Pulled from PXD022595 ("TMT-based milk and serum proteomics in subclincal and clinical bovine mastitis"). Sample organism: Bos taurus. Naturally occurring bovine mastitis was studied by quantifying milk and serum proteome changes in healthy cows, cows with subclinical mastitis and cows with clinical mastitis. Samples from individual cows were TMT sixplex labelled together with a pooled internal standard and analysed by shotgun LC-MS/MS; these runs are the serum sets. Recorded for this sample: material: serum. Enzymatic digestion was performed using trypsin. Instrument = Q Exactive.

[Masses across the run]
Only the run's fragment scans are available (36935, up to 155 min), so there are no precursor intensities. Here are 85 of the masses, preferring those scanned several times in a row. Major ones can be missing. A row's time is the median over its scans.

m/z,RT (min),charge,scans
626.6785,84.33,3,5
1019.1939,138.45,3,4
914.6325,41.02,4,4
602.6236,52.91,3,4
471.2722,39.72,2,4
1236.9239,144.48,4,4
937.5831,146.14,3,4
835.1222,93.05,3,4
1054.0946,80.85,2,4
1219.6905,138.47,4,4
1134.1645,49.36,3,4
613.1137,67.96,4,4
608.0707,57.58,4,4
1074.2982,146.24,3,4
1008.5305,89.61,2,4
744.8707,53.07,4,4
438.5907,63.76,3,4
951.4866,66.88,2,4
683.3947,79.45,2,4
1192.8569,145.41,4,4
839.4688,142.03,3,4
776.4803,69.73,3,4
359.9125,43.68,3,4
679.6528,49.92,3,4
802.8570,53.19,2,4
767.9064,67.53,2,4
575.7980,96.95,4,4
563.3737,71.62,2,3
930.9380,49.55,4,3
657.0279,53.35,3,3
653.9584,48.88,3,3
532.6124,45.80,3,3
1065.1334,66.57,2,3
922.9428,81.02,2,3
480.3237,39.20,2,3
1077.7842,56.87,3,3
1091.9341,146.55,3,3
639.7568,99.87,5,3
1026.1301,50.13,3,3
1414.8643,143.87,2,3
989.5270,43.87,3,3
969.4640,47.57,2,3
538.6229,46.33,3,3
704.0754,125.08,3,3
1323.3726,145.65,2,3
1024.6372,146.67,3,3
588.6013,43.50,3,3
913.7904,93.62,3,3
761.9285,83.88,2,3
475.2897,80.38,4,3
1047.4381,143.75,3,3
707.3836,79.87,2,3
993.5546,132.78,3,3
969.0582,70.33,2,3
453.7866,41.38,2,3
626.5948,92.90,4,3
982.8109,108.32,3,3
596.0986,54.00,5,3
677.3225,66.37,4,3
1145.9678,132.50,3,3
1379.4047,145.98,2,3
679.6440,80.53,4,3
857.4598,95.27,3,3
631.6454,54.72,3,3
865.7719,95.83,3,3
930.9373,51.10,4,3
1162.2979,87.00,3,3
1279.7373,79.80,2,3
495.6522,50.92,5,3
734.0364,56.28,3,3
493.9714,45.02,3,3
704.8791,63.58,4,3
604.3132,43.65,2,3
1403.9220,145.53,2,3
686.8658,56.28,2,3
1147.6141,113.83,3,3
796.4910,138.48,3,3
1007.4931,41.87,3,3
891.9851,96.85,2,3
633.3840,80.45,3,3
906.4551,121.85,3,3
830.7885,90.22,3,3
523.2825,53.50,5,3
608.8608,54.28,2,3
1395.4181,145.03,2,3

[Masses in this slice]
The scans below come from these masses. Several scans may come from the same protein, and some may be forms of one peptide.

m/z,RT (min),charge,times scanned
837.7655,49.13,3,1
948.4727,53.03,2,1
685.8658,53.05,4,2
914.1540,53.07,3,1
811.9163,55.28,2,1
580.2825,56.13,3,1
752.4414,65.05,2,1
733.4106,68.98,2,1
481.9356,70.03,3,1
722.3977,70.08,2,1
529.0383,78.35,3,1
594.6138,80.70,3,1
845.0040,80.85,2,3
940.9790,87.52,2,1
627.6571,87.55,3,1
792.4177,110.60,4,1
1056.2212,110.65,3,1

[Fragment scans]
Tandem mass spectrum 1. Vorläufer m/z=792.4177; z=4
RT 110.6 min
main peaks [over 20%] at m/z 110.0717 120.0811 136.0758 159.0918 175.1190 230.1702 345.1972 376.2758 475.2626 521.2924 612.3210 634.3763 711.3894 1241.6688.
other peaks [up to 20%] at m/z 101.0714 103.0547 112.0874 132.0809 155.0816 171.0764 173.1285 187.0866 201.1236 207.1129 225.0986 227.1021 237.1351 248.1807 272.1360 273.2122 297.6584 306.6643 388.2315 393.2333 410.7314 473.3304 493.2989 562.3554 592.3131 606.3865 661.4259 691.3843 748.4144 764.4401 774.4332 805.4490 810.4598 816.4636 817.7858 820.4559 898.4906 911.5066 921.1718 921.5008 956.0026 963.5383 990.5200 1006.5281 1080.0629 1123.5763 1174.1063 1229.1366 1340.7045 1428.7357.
Peak assignments: {"175.1190": "y1", "388.2315": "y3", "475.2626": "y4", "612.3210": "y5", "306.6643": "y5++", "711.3894": "y6", "810.4598": "y7", "911.5066": "y8", "1340.7045": "y12", "805.4490": "y14++", "898.4906": "y15++", "956.0026": "y16++", "1006.5281": "y17++", "1080.0629": "y18++", "1123.5763": "y19++", "1174.1063": "y20++", "393.2333": "b1", "521.2924": "b2", "634.3763": "b3", "820.4559": "b4", "921.5008": "b5", "272.1360": "y2-NH3", "297.6584": "y5-H2O++", "990.5200": "b6-H2O", "493.2989": "a2", "606.3865": "a3", "155.0816": "internal PG", "173.1285": "internal TV-CO", "201.1236": "internal TV", "225.0986": "internal HS", "237.1351": "internal VH", "101.0714": "Imm-Q", "110.0717": "Imm-H", "112.0874": "Imm-R-NH3", "120.0811": "Imm-F", "136.0758": "Imm-Y", "159.0918": "Imm-W", "230.1702": "cleaved tag"}
Suggested sequence: (tmt)-YQIWTSFTDWLRPGFQTVVHSVNR (confidence 0.99)
Source protein: Complement factor I (CFI, A0A3Q1MIF4)

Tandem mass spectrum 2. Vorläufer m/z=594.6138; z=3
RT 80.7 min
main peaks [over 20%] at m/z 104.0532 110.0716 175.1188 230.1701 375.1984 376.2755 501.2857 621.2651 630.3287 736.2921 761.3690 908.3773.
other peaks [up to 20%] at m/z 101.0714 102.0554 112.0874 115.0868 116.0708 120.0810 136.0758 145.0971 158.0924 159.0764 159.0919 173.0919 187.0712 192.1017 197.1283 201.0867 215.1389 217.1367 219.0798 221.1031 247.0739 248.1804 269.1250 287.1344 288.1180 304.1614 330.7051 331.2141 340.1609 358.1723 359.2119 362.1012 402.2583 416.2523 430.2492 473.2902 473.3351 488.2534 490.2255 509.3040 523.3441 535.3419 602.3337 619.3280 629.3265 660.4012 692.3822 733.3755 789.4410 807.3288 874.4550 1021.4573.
Peak assignments: {"175.1188": "y1", "304.1614": "y2", "375.1984": "y3", "490.2255": "y4", "621.2651": "y5", "736.2921": "y6", "807.3288": "y7", "908.3773": "y8", "1021.4573": "y9", "359.2119": "b1", "430.2492": "b2", "501.2857": "b3", "630.3287": "b4", "761.3690": "b5", "874.4550": "b6", "158.0924": "y1-NH3", "287.1344": "y2-NH3", "358.1723": "y3-NH3", "331.2141": "a1", "402.2583": "a2", "473.2902": "a3", "602.3337": "a4", "733.3755": "a5", "145.0971": "internal TA-CO", "159.0764": "internal AD-CO", "173.0919": "internal TA", "187.0712": "internal AD", "197.1283": "internal LT-H2O", "201.0867": "internal AE", "215.1389": "internal LT", "219.0798": "internal DM-CO", "247.0739": "internal DM", "288.1180": "internal TAD", "362.1012": "internal DMD", "102.0554": "Imm-E", "104.0532": "Imm-M", "112.0874": "Imm-R-NH3", "230.1701": "cleaved tag"}
Suggested sequence: (tmt)-EAAEMLTADMDAER (confidence 0.99)
Source protein: Complement factor I (CFI, A0A3Q1MIF4)

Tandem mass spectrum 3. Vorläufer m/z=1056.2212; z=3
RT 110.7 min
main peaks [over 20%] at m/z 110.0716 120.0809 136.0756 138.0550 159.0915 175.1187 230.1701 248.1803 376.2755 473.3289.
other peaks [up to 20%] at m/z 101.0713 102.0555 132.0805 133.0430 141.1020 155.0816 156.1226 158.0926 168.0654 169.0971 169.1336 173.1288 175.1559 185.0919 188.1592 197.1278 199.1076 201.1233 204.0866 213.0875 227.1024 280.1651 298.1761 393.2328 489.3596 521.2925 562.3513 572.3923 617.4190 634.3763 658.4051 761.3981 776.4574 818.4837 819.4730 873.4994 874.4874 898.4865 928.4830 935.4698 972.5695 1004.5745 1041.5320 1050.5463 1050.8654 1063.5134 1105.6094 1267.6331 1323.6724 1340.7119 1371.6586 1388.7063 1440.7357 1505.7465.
Same neutral mass as scan 1, in a different charge state and at about the same time. Shared peaks include that scan's b1, b2, b3, y1, y12 and y15++.
Peak assignments: {"175.1187": "y1", "1340.7119": "y12", "898.4865": "y15++", "1323.6724": "y22++", "393.2328": "b1", "521.2925": "b2", "634.3763": "b3", "1371.6586": "b9", "158.0926": "y1-NH3", "1050.5463": "prec-NH3+++", "101.0713": "Imm-Q", "110.0716": "Imm-H", "120.0809": "Imm-F", "136.0756": "Imm-Y", "159.0915": "Imm-W", "230.1701": "cleaved tag"}
Suggested sequence: (tmt)-YQIWTSFTDWLRPGFQTVVHSVNR (confidence 0.90)
Source protein: Complement factor I (CFI, A0A3Q1MIF4)

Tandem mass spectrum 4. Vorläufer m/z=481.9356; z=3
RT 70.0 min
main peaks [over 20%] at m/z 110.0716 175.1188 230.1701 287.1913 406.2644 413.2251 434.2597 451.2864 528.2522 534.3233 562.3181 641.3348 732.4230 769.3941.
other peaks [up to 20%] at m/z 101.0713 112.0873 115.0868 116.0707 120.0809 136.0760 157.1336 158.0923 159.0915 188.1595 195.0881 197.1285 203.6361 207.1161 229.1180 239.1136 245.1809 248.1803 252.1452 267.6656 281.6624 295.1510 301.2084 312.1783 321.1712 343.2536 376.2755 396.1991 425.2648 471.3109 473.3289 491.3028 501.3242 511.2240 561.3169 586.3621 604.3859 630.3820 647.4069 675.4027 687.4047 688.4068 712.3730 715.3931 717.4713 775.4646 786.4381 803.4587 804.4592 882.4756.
Peak assignments: {"175.1188": "y1", "312.1783": "y2", "413.2251": "y3", "207.1161": "y3++", "528.2522": "y4", "641.3348": "y5", "321.1712": "y5++", "712.3730": "y6", "769.3941": "y7", "882.4756": "y8", "287.1913": "b1", "434.2597": "b2", "562.3181": "b3", "675.4027": "b4", "732.4230": "b5", "803.4587": "b6", "158.0923": "y1-NH3", "295.1510": "y2-NH3", "396.1991": "y3-NH3", "511.2240": "y4-NH3", "715.3931": "b5-NH3", "786.4381": "b6-NH3", "406.2644": "a2", "534.3233": "a3", "647.4069": "a4", "775.4646": "a6", "229.1180": "internal LD", "239.1136": "internal TH", "101.0713": "Imm-Q", "110.0716": "Imm-H", "112.0873": "Imm-R-NH3", "120.0809": "Imm-F", "230.1701": "cleaved tag", "804.4592": "b6 M+1"}
Suggested sequence: (tmt)-GFQLGALDTHR (confidence 0.99)
Source protein: Complement factor I (CFI, A0A3Q1MIF4)

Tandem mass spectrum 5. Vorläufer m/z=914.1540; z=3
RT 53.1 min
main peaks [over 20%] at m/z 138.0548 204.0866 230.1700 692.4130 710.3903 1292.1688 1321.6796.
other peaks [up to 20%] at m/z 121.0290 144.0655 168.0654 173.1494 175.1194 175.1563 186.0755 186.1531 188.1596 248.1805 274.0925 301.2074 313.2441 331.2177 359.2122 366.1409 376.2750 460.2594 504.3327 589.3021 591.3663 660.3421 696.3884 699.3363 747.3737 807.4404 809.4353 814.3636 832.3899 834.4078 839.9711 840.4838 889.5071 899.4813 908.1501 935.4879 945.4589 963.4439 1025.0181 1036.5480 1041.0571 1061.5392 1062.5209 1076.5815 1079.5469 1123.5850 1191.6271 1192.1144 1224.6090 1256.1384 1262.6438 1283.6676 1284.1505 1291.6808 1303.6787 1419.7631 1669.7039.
Peak assignments: {"376.2750": "y1", "504.3327": "y2", "591.3663": "y3", "692.4130": "y4", "807.4404": "y5", "935.4879": "y6", "1036.5480": "y7", "1123.5850": "y8", "1224.6090": "y9", "1321.6796": "y10", "839.9711": "y11++", "889.5071": "y12++", "1041.0571": "y15++", "1076.5815": "y16++", "1191.6271": "y18++", "359.2122": "b1", "460.2594": "b2", "589.3021": "b3", "660.3421": "b4", "747.3737": "b5", "834.4078": "b6", "963.4439": "b7", "1062.5209": "b8", "1419.7631": "b9", "710.3903": "b9++", "809.4353": "b11++", "1025.0181": "b15++", "1303.6787": "y10-H2O", "331.2177": "a1", "908.1501": "prec-H2O+++", "230.1700": "cleaved tag"}
Suggested sequence: (tmt)-ETEASSEVK(tmt)PTSTQDTSQK(tmt) (confidence 0.99)
Source protein: Complement factor I (CFI, A0A3Q1MIF4)

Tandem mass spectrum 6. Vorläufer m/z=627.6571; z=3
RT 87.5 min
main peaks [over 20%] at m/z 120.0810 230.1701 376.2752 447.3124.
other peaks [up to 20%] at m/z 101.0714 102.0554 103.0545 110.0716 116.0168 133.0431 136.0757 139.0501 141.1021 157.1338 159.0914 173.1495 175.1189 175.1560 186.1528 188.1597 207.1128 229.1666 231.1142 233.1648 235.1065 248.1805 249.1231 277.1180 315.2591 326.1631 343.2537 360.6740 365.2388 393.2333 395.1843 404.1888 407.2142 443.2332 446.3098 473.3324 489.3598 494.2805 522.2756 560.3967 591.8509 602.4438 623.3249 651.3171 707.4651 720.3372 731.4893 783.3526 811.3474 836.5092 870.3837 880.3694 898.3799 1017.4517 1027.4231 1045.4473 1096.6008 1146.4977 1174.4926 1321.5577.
Peak assignments: {"376.2752": "y1", "447.3124": "y2", "560.3967": "y3", "707.4651": "y4", "836.5092": "y5", "393.2333": "b1", "522.2756": "b2", "651.3171": "b3", "811.3474": "b4", "898.3799": "b5", "1045.4473": "b6", "1174.4926": "b7", "1321.5577": "b8", "880.3694": "b5-H2O", "365.2388": "a1", "494.2805": "a2", "623.3249": "a3", "783.3526": "a4", "870.3837": "a5", "1017.4517": "a6", "1146.4977": "a7", "207.1128": "internal SF-CO", "235.1065": "internal SF", "249.1231": "internal FE-CO", "277.1180": "internal FE", "102.0554": "Imm-E", "120.0810": "Imm-F", "133.0431": "Imm-C(cam)", "136.0757": "Imm-Y", "230.1701": "cleaved tag"}
Suggested sequence: (tmt)-YEEC(cam)SFEFIAK(tmt) (confidence 0.99)
Source protein: CD59 glycoprotein (CD59, Q32PA1)

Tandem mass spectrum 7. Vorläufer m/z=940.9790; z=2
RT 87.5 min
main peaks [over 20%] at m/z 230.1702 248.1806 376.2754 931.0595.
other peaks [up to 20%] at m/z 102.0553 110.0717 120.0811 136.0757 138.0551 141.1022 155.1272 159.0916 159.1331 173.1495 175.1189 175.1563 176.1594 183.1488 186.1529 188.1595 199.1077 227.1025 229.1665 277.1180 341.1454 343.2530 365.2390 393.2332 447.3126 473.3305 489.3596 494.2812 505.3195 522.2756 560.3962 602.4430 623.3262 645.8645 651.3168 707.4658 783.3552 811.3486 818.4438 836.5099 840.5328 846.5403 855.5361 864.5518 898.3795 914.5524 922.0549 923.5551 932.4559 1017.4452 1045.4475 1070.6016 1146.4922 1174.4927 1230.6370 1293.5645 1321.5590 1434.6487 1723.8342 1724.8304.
Same neutral mass as scan 6, in a different charge state and at about the same time. Shared peaks include that scan's b6, b7, b8, y1, y2, y3, y4 and y5.
Peak assignments: {"376.2754": "y1", "447.3126": "y2", "560.3962": "y3", "707.4658": "y4", "836.5099": "y5", "1070.6016": "y7", "1230.6370": "y8", "393.2332": "b1", "522.2756": "b2", "651.3168": "b3", "811.3486": "b4", "898.3795": "b5", "1045.4475": "b6", "1174.4927": "b7", "1321.5590": "b8", "1434.6487": "b9", "365.2390": "a1", "494.2812": "a2", "623.3262": "a3", "783.3552": "a4", "1146.4922": "a7", "1293.5645": "a8", "932.4559": "prec-NH3++", "102.0553": "Imm-E", "120.0811": "Imm-F", "136.0757": "Imm-Y", "230.1702": "cleaved tag"}
Suggested sequence: (tmt)-YEEC(cam)SFEFIAK(tmt) (confidence 0.99)
Source protein: CD59 glycoprotein (CD59, Q32PA1)

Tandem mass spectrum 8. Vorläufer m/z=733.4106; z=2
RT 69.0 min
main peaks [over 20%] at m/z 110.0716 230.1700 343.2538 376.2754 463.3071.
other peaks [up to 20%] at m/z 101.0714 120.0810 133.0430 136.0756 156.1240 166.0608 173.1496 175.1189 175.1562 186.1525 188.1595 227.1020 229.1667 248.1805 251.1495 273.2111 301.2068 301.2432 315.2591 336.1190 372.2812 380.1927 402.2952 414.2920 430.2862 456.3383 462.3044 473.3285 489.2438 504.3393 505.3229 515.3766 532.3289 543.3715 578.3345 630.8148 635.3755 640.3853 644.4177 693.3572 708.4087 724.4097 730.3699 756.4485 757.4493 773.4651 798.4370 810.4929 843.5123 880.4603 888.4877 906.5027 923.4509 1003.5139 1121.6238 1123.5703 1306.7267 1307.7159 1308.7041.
Peak assignments: {"376.2754": "y1", "463.3071": "y2", "923.4509": "y6", "1123.5703": "y8", "343.2538": "b1", "430.2862": "b2", "543.3715": "b3", "1003.5139": "b7", "315.2591": "a1", "402.2952": "a2", "515.3766": "a3", "724.4097": "prec-H2O++", "230.1700": "cleaved tag"}
Suggested sequence: (tmt)-LSLQ(deam)DSESK(tmt) (confidence 0.90)
Source protein: Bromodomain adjacent to zinc finger domain protein 1A (BAZ1A, E1BN25)

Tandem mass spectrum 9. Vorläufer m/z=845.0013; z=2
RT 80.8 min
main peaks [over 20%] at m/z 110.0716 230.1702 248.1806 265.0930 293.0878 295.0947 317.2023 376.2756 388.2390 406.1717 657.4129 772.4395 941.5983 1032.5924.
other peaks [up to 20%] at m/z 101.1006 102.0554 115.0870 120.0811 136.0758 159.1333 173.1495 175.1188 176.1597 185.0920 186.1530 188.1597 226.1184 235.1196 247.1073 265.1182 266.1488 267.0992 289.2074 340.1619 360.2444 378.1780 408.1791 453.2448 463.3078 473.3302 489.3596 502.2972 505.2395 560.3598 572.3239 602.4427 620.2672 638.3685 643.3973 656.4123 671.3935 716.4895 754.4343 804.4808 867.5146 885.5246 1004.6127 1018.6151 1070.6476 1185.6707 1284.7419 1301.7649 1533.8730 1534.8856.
Peak assignments: {"376.2756": "y1", "463.3078": "y2", "560.3598": "y3", "657.4129": "y4", "804.4808": "y5", "1018.6151": "y7", "1301.7649": "y10", "317.2023": "b1", "388.2390": "b2", "572.3239": "b4", "671.3935": "b5", "772.4395": "b6", "885.5246": "b7", "1032.5924": "b8", "1284.7419": "y10-NH3", "754.4343": "b6-H2O", "867.5146": "b7-H2O", "289.2074": "a1", "360.2444": "a2", "643.3973": "a5", "185.0920": "internal PS", "120.0811": "Imm-F", "230.1702": "cleaved tag"}
Suggested sequence: (tmt)-SAPSVTLFPPSK(tmt) (confidence 0.40); (tmt)-SPASVTLFPPSK(tmt) (confidence 0.30)

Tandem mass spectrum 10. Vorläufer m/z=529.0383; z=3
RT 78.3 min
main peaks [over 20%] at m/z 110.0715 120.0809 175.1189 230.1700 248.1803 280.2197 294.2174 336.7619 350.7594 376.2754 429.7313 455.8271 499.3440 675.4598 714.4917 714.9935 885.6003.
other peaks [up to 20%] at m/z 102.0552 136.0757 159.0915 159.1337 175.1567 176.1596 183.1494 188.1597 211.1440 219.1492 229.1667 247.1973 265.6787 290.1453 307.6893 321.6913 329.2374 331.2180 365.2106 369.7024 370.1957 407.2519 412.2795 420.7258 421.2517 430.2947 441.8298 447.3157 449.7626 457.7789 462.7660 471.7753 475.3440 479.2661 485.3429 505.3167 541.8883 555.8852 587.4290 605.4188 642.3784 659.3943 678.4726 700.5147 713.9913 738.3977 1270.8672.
Peak assignments: {"376.2754": "y1", "475.3440": "y2", "675.4598": "y4", "885.6003": "y6", "587.4290": "b1", "294.2174": "b1++", "700.5147": "b2", "350.7594": "b2++", "455.8271": "b4++", "499.3440": "b5++", "555.8852": "b6++", "605.4188": "b7++", "447.3157": "b4-NH3++", "230.1700": "cleaved tag"}
Suggested sequence: (tmt)-K(tmt)IPLSLVK(tmt) (confidence 0.99)
Source protein: Regakine-1 (P82943)

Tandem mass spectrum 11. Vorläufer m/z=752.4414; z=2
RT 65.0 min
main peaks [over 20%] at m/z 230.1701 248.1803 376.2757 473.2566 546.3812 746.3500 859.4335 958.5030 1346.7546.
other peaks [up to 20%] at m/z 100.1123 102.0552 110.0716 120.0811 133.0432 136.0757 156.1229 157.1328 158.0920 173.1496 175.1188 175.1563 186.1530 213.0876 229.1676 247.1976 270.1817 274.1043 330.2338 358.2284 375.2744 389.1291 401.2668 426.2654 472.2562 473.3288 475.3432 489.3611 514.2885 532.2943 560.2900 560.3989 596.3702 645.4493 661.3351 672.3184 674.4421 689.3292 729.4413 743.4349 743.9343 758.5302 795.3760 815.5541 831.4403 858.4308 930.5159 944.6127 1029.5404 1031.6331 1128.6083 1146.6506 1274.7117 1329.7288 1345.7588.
Peak assignments: {"376.2757": "y1", "475.3432": "y2", "546.3812": "y3", "645.4493": "y4", "758.5302": "y5", "815.5541": "y6", "1031.6331": "y8", "1146.6506": "y9", "358.2284": "b1", "473.2566": "b2", "560.2900": "b3", "689.3292": "b4", "746.3500": "b5", "859.4335": "b6", "958.5030": "b7", "1029.5404": "b8", "1128.6083": "b9", "330.2338": "a1", "532.2943": "a3", "661.3351": "a4", "831.4403": "a6", "743.4349": "prec-H2O++", "743.9343": "prec-NH3++", "270.1817": "internal GIV", "274.1043": "internal SEG", "389.1291": "internal DSEG", "102.0552": "Imm-E", "230.1701": "cleaved tag"}
Suggested sequence: (tmt)-QDSEGIVAVK(tmt) (confidence 0.99)
Source protein: Complement factor I (CFI, A0A3Q1MIF4)

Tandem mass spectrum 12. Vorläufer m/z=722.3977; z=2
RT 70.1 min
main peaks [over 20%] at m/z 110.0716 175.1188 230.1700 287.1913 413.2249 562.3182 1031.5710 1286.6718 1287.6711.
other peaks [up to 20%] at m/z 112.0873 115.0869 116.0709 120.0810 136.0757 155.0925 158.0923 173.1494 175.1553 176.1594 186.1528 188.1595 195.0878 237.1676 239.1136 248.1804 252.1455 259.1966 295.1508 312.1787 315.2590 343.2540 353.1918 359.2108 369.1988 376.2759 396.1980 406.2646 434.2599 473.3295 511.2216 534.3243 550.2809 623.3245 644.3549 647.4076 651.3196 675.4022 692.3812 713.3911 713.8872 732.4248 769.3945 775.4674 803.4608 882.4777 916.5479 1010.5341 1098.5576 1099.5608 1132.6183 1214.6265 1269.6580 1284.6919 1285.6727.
The same neutral mass as scan 4, at another charge and at about the same time. The peaks in common include that scan's b4, b5, b6, y1, y2, y3, y7 and y8.
Peak assignments: {"175.1188": "y1", "312.1787": "y2", "413.2249": "y3", "769.3945": "y7", "882.4777": "y8", "1010.5341": "y9", "287.1913": "b1", "434.2599": "b2", "562.3182": "b3", "675.4022": "b4", "732.4248": "b5", "803.4608": "b6", "916.5479": "b7", "1031.5710": "b8", "1132.6183": "b9", "158.0923": "y1-NH3", "295.1508": "y2-NH3", "396.1980": "y3-NH3", "511.2216": "y4-NH3", "623.3245": "y5-H2O", "259.1966": "a1", "406.2646": "a2", "534.3243": "a3", "647.4076": "a4", "775.4674": "a6", "713.3911": "prec-H2O++", "713.8872": "prec-NH3++", "239.1136": "internal TH", "110.0716": "Imm-H", "112.0873": "Imm-R-NH3", "120.0810": "Imm-F", "230.1700": "cleaved tag"}
Suggested sequence: (tmt)-GFQLGALDTHR (confidence 0.99)
Source protein: Complement factor I (CFI, A0A3Q1MIF4)

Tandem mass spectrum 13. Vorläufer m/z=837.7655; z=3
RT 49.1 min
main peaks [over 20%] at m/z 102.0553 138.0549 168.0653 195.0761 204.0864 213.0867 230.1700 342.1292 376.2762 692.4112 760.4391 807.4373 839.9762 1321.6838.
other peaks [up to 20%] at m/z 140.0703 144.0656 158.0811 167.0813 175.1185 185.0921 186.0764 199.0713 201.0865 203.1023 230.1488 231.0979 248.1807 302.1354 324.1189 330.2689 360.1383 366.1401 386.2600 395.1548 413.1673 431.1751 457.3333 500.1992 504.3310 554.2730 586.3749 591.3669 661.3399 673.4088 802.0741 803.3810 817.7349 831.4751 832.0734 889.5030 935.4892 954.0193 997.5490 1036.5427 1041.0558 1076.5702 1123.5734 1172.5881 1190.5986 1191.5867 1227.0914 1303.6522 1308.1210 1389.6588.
Against scan 5, this peptide measures about 229.17 Da lighter. The peaks in common include that scan's y6, y7, y8, y10, y11++, y12++, y15++ and y16++. Shifted by that mass: scan 5's b2 to 231.0979, b3 to 360.1383, b4 to 431.1751, b9 to 1190.5986.
Peak assignments: {"376.2762": "y1", "504.3310": "y2", "591.3669": "y3", "692.4112": "y4", "807.4373": "y5", "935.4892": "y6", "1036.5427": "y7", "1123.5734": "y8", "1321.6838": "y10", "661.3399": "y10++", "839.9762": "y11++", "889.5030": "y12++", "954.0193": "y13++", "997.5490": "y14++", "1041.0558": "y15++", "1076.5702": "y16++", "231.0979": "b2", "360.1383": "b3", "431.1751": "b4", "1190.5986": "b9", "1303.6522": "y10-H2O", "213.0867": "b2-H2O", "342.1292": "b3-H2O", "413.1673": "b4-H2O", "500.1992": "b5-H2O", "1172.5881": "b9-H2O", "102.0553": "a1", "203.1023": "a2", "201.0865": "internal EA", "302.1354": "internal TEA", "457.3333": "internal VK(tmt)", "586.3749": "internal EVK(tmt)", "673.4088": "internal SEVK(tmt)", "230.1700": "cleaved tag"}
Suggested sequence: ETEASSEVK(tmt)PTSTQDTSQK(tmt) (confidence 0.99)
Source protein: Complement factor I (CFI, A0A3Q1MIF4)

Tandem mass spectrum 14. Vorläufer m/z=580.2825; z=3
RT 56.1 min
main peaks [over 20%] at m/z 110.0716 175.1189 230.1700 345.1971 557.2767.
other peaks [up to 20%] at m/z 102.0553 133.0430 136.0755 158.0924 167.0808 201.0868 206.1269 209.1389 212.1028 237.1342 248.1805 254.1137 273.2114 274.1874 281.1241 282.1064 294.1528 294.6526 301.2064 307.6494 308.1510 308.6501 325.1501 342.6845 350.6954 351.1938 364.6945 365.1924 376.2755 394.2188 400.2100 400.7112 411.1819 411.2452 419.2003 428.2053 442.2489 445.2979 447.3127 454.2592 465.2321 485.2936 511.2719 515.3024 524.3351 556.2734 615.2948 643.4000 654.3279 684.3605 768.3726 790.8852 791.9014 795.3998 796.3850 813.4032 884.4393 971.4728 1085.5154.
Peak assignments: {"175.1189": "y1", "274.1874": "y2", "411.2452": "y3", "206.1269": "y3++", "524.3351": "y4", "684.3605": "y5", "342.6845": "y5++", "813.4032": "y6", "884.4393": "y7", "971.4728": "y8", "1085.5154": "y9", "345.1971": "b1", "442.2489": "b2", "557.2767": "b3", "654.3279": "b4", "768.3726": "b5", "158.0924": "y1-NH3", "394.2188": "y3-NH3", "795.3998": "y6-H2O", "201.0868": "internal AE", "209.1389": "internal HV-CO", "212.1028": "internal PN", "237.1342": "internal HV", "411.1819": "internal C(cam)LH", "102.0553": "Imm-E", "110.0716": "Imm-H", "133.0430": "Imm-C(cam)", "230.1700": "cleaved tag"}
Suggested sequence: (tmt)-DPDPNSAEC(cam)LHVR (confidence 0.99)
Source protein: Complement factor I (CFI, A0A3Q1MIF4)

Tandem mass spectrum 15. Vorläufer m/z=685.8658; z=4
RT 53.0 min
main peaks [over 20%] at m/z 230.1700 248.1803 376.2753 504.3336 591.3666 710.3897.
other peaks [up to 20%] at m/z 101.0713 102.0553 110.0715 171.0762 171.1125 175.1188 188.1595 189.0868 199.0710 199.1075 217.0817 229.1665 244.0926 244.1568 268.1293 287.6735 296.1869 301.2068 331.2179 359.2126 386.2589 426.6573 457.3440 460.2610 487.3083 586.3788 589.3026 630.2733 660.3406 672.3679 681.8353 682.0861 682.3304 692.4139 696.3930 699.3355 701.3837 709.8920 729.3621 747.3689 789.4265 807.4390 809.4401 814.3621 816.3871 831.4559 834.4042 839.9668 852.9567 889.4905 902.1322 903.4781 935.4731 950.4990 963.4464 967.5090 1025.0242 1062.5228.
Same neutral mass as scan 5, in a different charge state and at about the same time. Shared peaks include that scan's b11++, b15++, y1, y2, y3, y4, y5 and y11++.
Peak assignments: {"376.2753": "y1", "504.3336": "y2", "591.3666": "y3", "296.1869": "y3++", "692.4139": "y4", "807.4390": "y5", "839.9668": "y11++", "359.2126": "b1", "460.2610": "b2", "589.3026": "b3", "660.3406": "b4", "747.3689": "b5", "834.4042": "b6", "963.4464": "b7", "1062.5228": "b8", "710.3897": "b9++", "809.4401": "b11++", "852.9567": "b12++", "903.4781": "b13++", "967.5090": "b14++", "1025.0242": "b15++", "487.3083": "y2-NH3", "244.1568": "y2-NH3++", "287.6735": "y3-NH3++", "789.4265": "y5-H2O", "831.4559": "y11-NH3++", "729.3621": "b5-H2O", "816.3871": "b6-H2O", "701.3837": "b9-H2O++", "331.2179": "a1", "171.0762": "internal TS-H2O", "171.1125": "internal PT-CO", "189.0868": "internal TS", "199.0710": "internal SE-H2O", "199.1075": "internal PT", "217.0817": "internal SE", "244.0926": "internal QD", "586.3788": "internal EVK(tmt)", "630.2733": "internal PTSTQD", "101.0713": "Imm-Q", "102.0553": "Imm-E", "230.1700": "cleaved tag"}
Suggested sequence: (tmt)-ETEASSEVK(tmt)PTSTQDTSQK(tmt) (confidence 0.99)
Source protein: Complement factor I (CFI, A0A3Q1MIF4)

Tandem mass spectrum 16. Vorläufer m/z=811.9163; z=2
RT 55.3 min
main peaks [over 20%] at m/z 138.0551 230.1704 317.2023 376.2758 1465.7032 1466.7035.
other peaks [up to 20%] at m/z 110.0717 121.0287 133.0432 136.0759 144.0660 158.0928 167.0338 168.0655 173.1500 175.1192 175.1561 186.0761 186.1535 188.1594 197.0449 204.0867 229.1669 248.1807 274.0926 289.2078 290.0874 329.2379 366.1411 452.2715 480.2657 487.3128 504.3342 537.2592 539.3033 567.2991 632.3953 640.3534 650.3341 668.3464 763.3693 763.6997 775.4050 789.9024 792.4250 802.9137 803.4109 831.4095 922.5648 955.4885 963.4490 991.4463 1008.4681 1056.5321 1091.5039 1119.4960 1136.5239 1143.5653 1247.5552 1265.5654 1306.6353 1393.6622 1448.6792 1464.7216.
Peak assignments: {"376.2758": "y1", "504.3342": "y2", "632.3953": "y3", "792.4250": "y4", "955.4885": "y5", "1056.5321": "y6", "1143.5653": "y7", "1306.6353": "y8", "317.2023": "b1", "480.2657": "b2", "567.2991": "b3", "668.3464": "b4", "831.4095": "b5", "991.4463": "b6", "1119.4960": "b7", "1247.5552": "b8", "487.3128": "y2-NH3", "775.4050": "y4-NH3", "650.3341": "b4-H2O", "289.2078": "a1", "452.2715": "a2", "539.3033": "a3", "640.3534": "a4", "963.4490": "a6", "1091.5039": "a7", "802.9137": "prec-H2O++", "803.4109": "prec-NH3++", "133.0432": "Imm-C(cam)", "136.0759": "Imm-Y", "230.1704": "cleaved tag"}
Suggested sequence: (tmt)-SYSTYC(cam)QQK(tmt) (confidence 0.99)
Source protein: Complement factor I (CFI, A0A3Q1MIF4)

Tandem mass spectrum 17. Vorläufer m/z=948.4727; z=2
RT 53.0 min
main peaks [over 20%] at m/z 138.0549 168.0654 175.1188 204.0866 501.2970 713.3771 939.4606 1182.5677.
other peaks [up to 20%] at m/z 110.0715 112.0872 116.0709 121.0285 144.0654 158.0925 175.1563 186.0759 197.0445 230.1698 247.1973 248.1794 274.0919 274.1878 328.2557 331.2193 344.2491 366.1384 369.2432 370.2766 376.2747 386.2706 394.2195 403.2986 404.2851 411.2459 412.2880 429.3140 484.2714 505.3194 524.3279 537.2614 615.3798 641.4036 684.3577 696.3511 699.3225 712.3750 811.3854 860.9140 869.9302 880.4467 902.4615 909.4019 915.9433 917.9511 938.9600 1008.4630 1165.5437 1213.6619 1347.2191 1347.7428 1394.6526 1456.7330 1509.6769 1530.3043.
Peak assignments: {"175.1188": "y1", "274.1878": "y2", "411.2459": "y3", "524.3279": "y4", "684.3577": "y5", "1182.5677": "y10", "1394.6526": "y12", "1509.6769": "y13", "386.2706": "b1", "501.2970": "b2", "713.3771": "b4", "811.3854": "b12++", "860.9140": "b13++", "158.0925": "y1-NH3", "394.2195": "y3-NH3", "1165.5437": "y10-NH3", "484.2714": "b2-NH3", "696.3511": "b4-NH3", "938.9600": "prec-H2O++", "939.4606": "prec-NH3++", "110.0715": "Imm-H", "112.0872": "Imm-R-NH3", "230.1698": "cleaved tag"}
Suggested sequence: (tmt)-RDPDPNSAEC(cam)LHVR isolated at M+1 (confidence 0.99)
Source protein: Complement factor I (CFI, A0A3Q1MIF4)

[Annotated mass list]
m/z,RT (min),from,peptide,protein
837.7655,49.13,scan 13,ETEASSEVK(tmt)PTSTQDTSQK(tmt),CFI
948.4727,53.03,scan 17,(tmt)-RDPDPNSAEC(cam)LHVR isolated at M+1,CFI
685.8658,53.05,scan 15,(tmt)-ETEASSEVK(tmt)PTSTQDTSQK(tmt),CFI
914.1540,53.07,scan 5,(tmt)-ETEASSEVK(tmt)PTSTQDTSQK(tmt),CFI
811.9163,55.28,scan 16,(tmt)-SYSTYC(cam)QQK(tmt),CFI
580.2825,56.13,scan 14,(tmt)-DPDPNSAEC(cam)LHVR,CFI
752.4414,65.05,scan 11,(tmt)-QDSEGIVAVK(tmt),CFI
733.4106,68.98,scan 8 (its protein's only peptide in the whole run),(tmt)-LSLQ(deam)DSESK(tmt),BAZ1A (rests on one peptide)
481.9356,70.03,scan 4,(tmt)-GFQLGALDTHR,CFI
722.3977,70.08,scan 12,(tmt)-GFQLGALDTHR,CFI
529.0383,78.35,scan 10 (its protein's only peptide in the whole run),(tmt)-K(tmt)IPLSLVK(tmt),Regakine-1 (P82943) (rests on one peptide)
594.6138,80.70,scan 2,(tmt)-EAAEMLTADMDAER,CFI
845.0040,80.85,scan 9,(tmt)-SAPSVTLFPPSK(tmt) (only a guess),-
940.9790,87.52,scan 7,(tmt)-YEEC(cam)SFEFIAK(tmt),CD59
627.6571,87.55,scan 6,(tmt)-YEEC(cam)SFEFIAK(tmt),CD59
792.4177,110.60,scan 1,(tmt)-YQIWTSFTDWLRPGFQTVVHSVNR,CFI
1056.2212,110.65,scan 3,(tmt)-YQIWTSFTDWLRPGFQTVVHSVNR,CFI

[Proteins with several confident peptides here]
- Scans 1, 2, 3, 4, 5, 11, 12, 13, 14, 15, 16 and 17: 8 peptides of Complement factor I (CFI, A0A3Q1MIF4). These scans cover residues 47-65, 120-128, 160-169, 197-221, 338-351 and 426-449 of its 618 residues.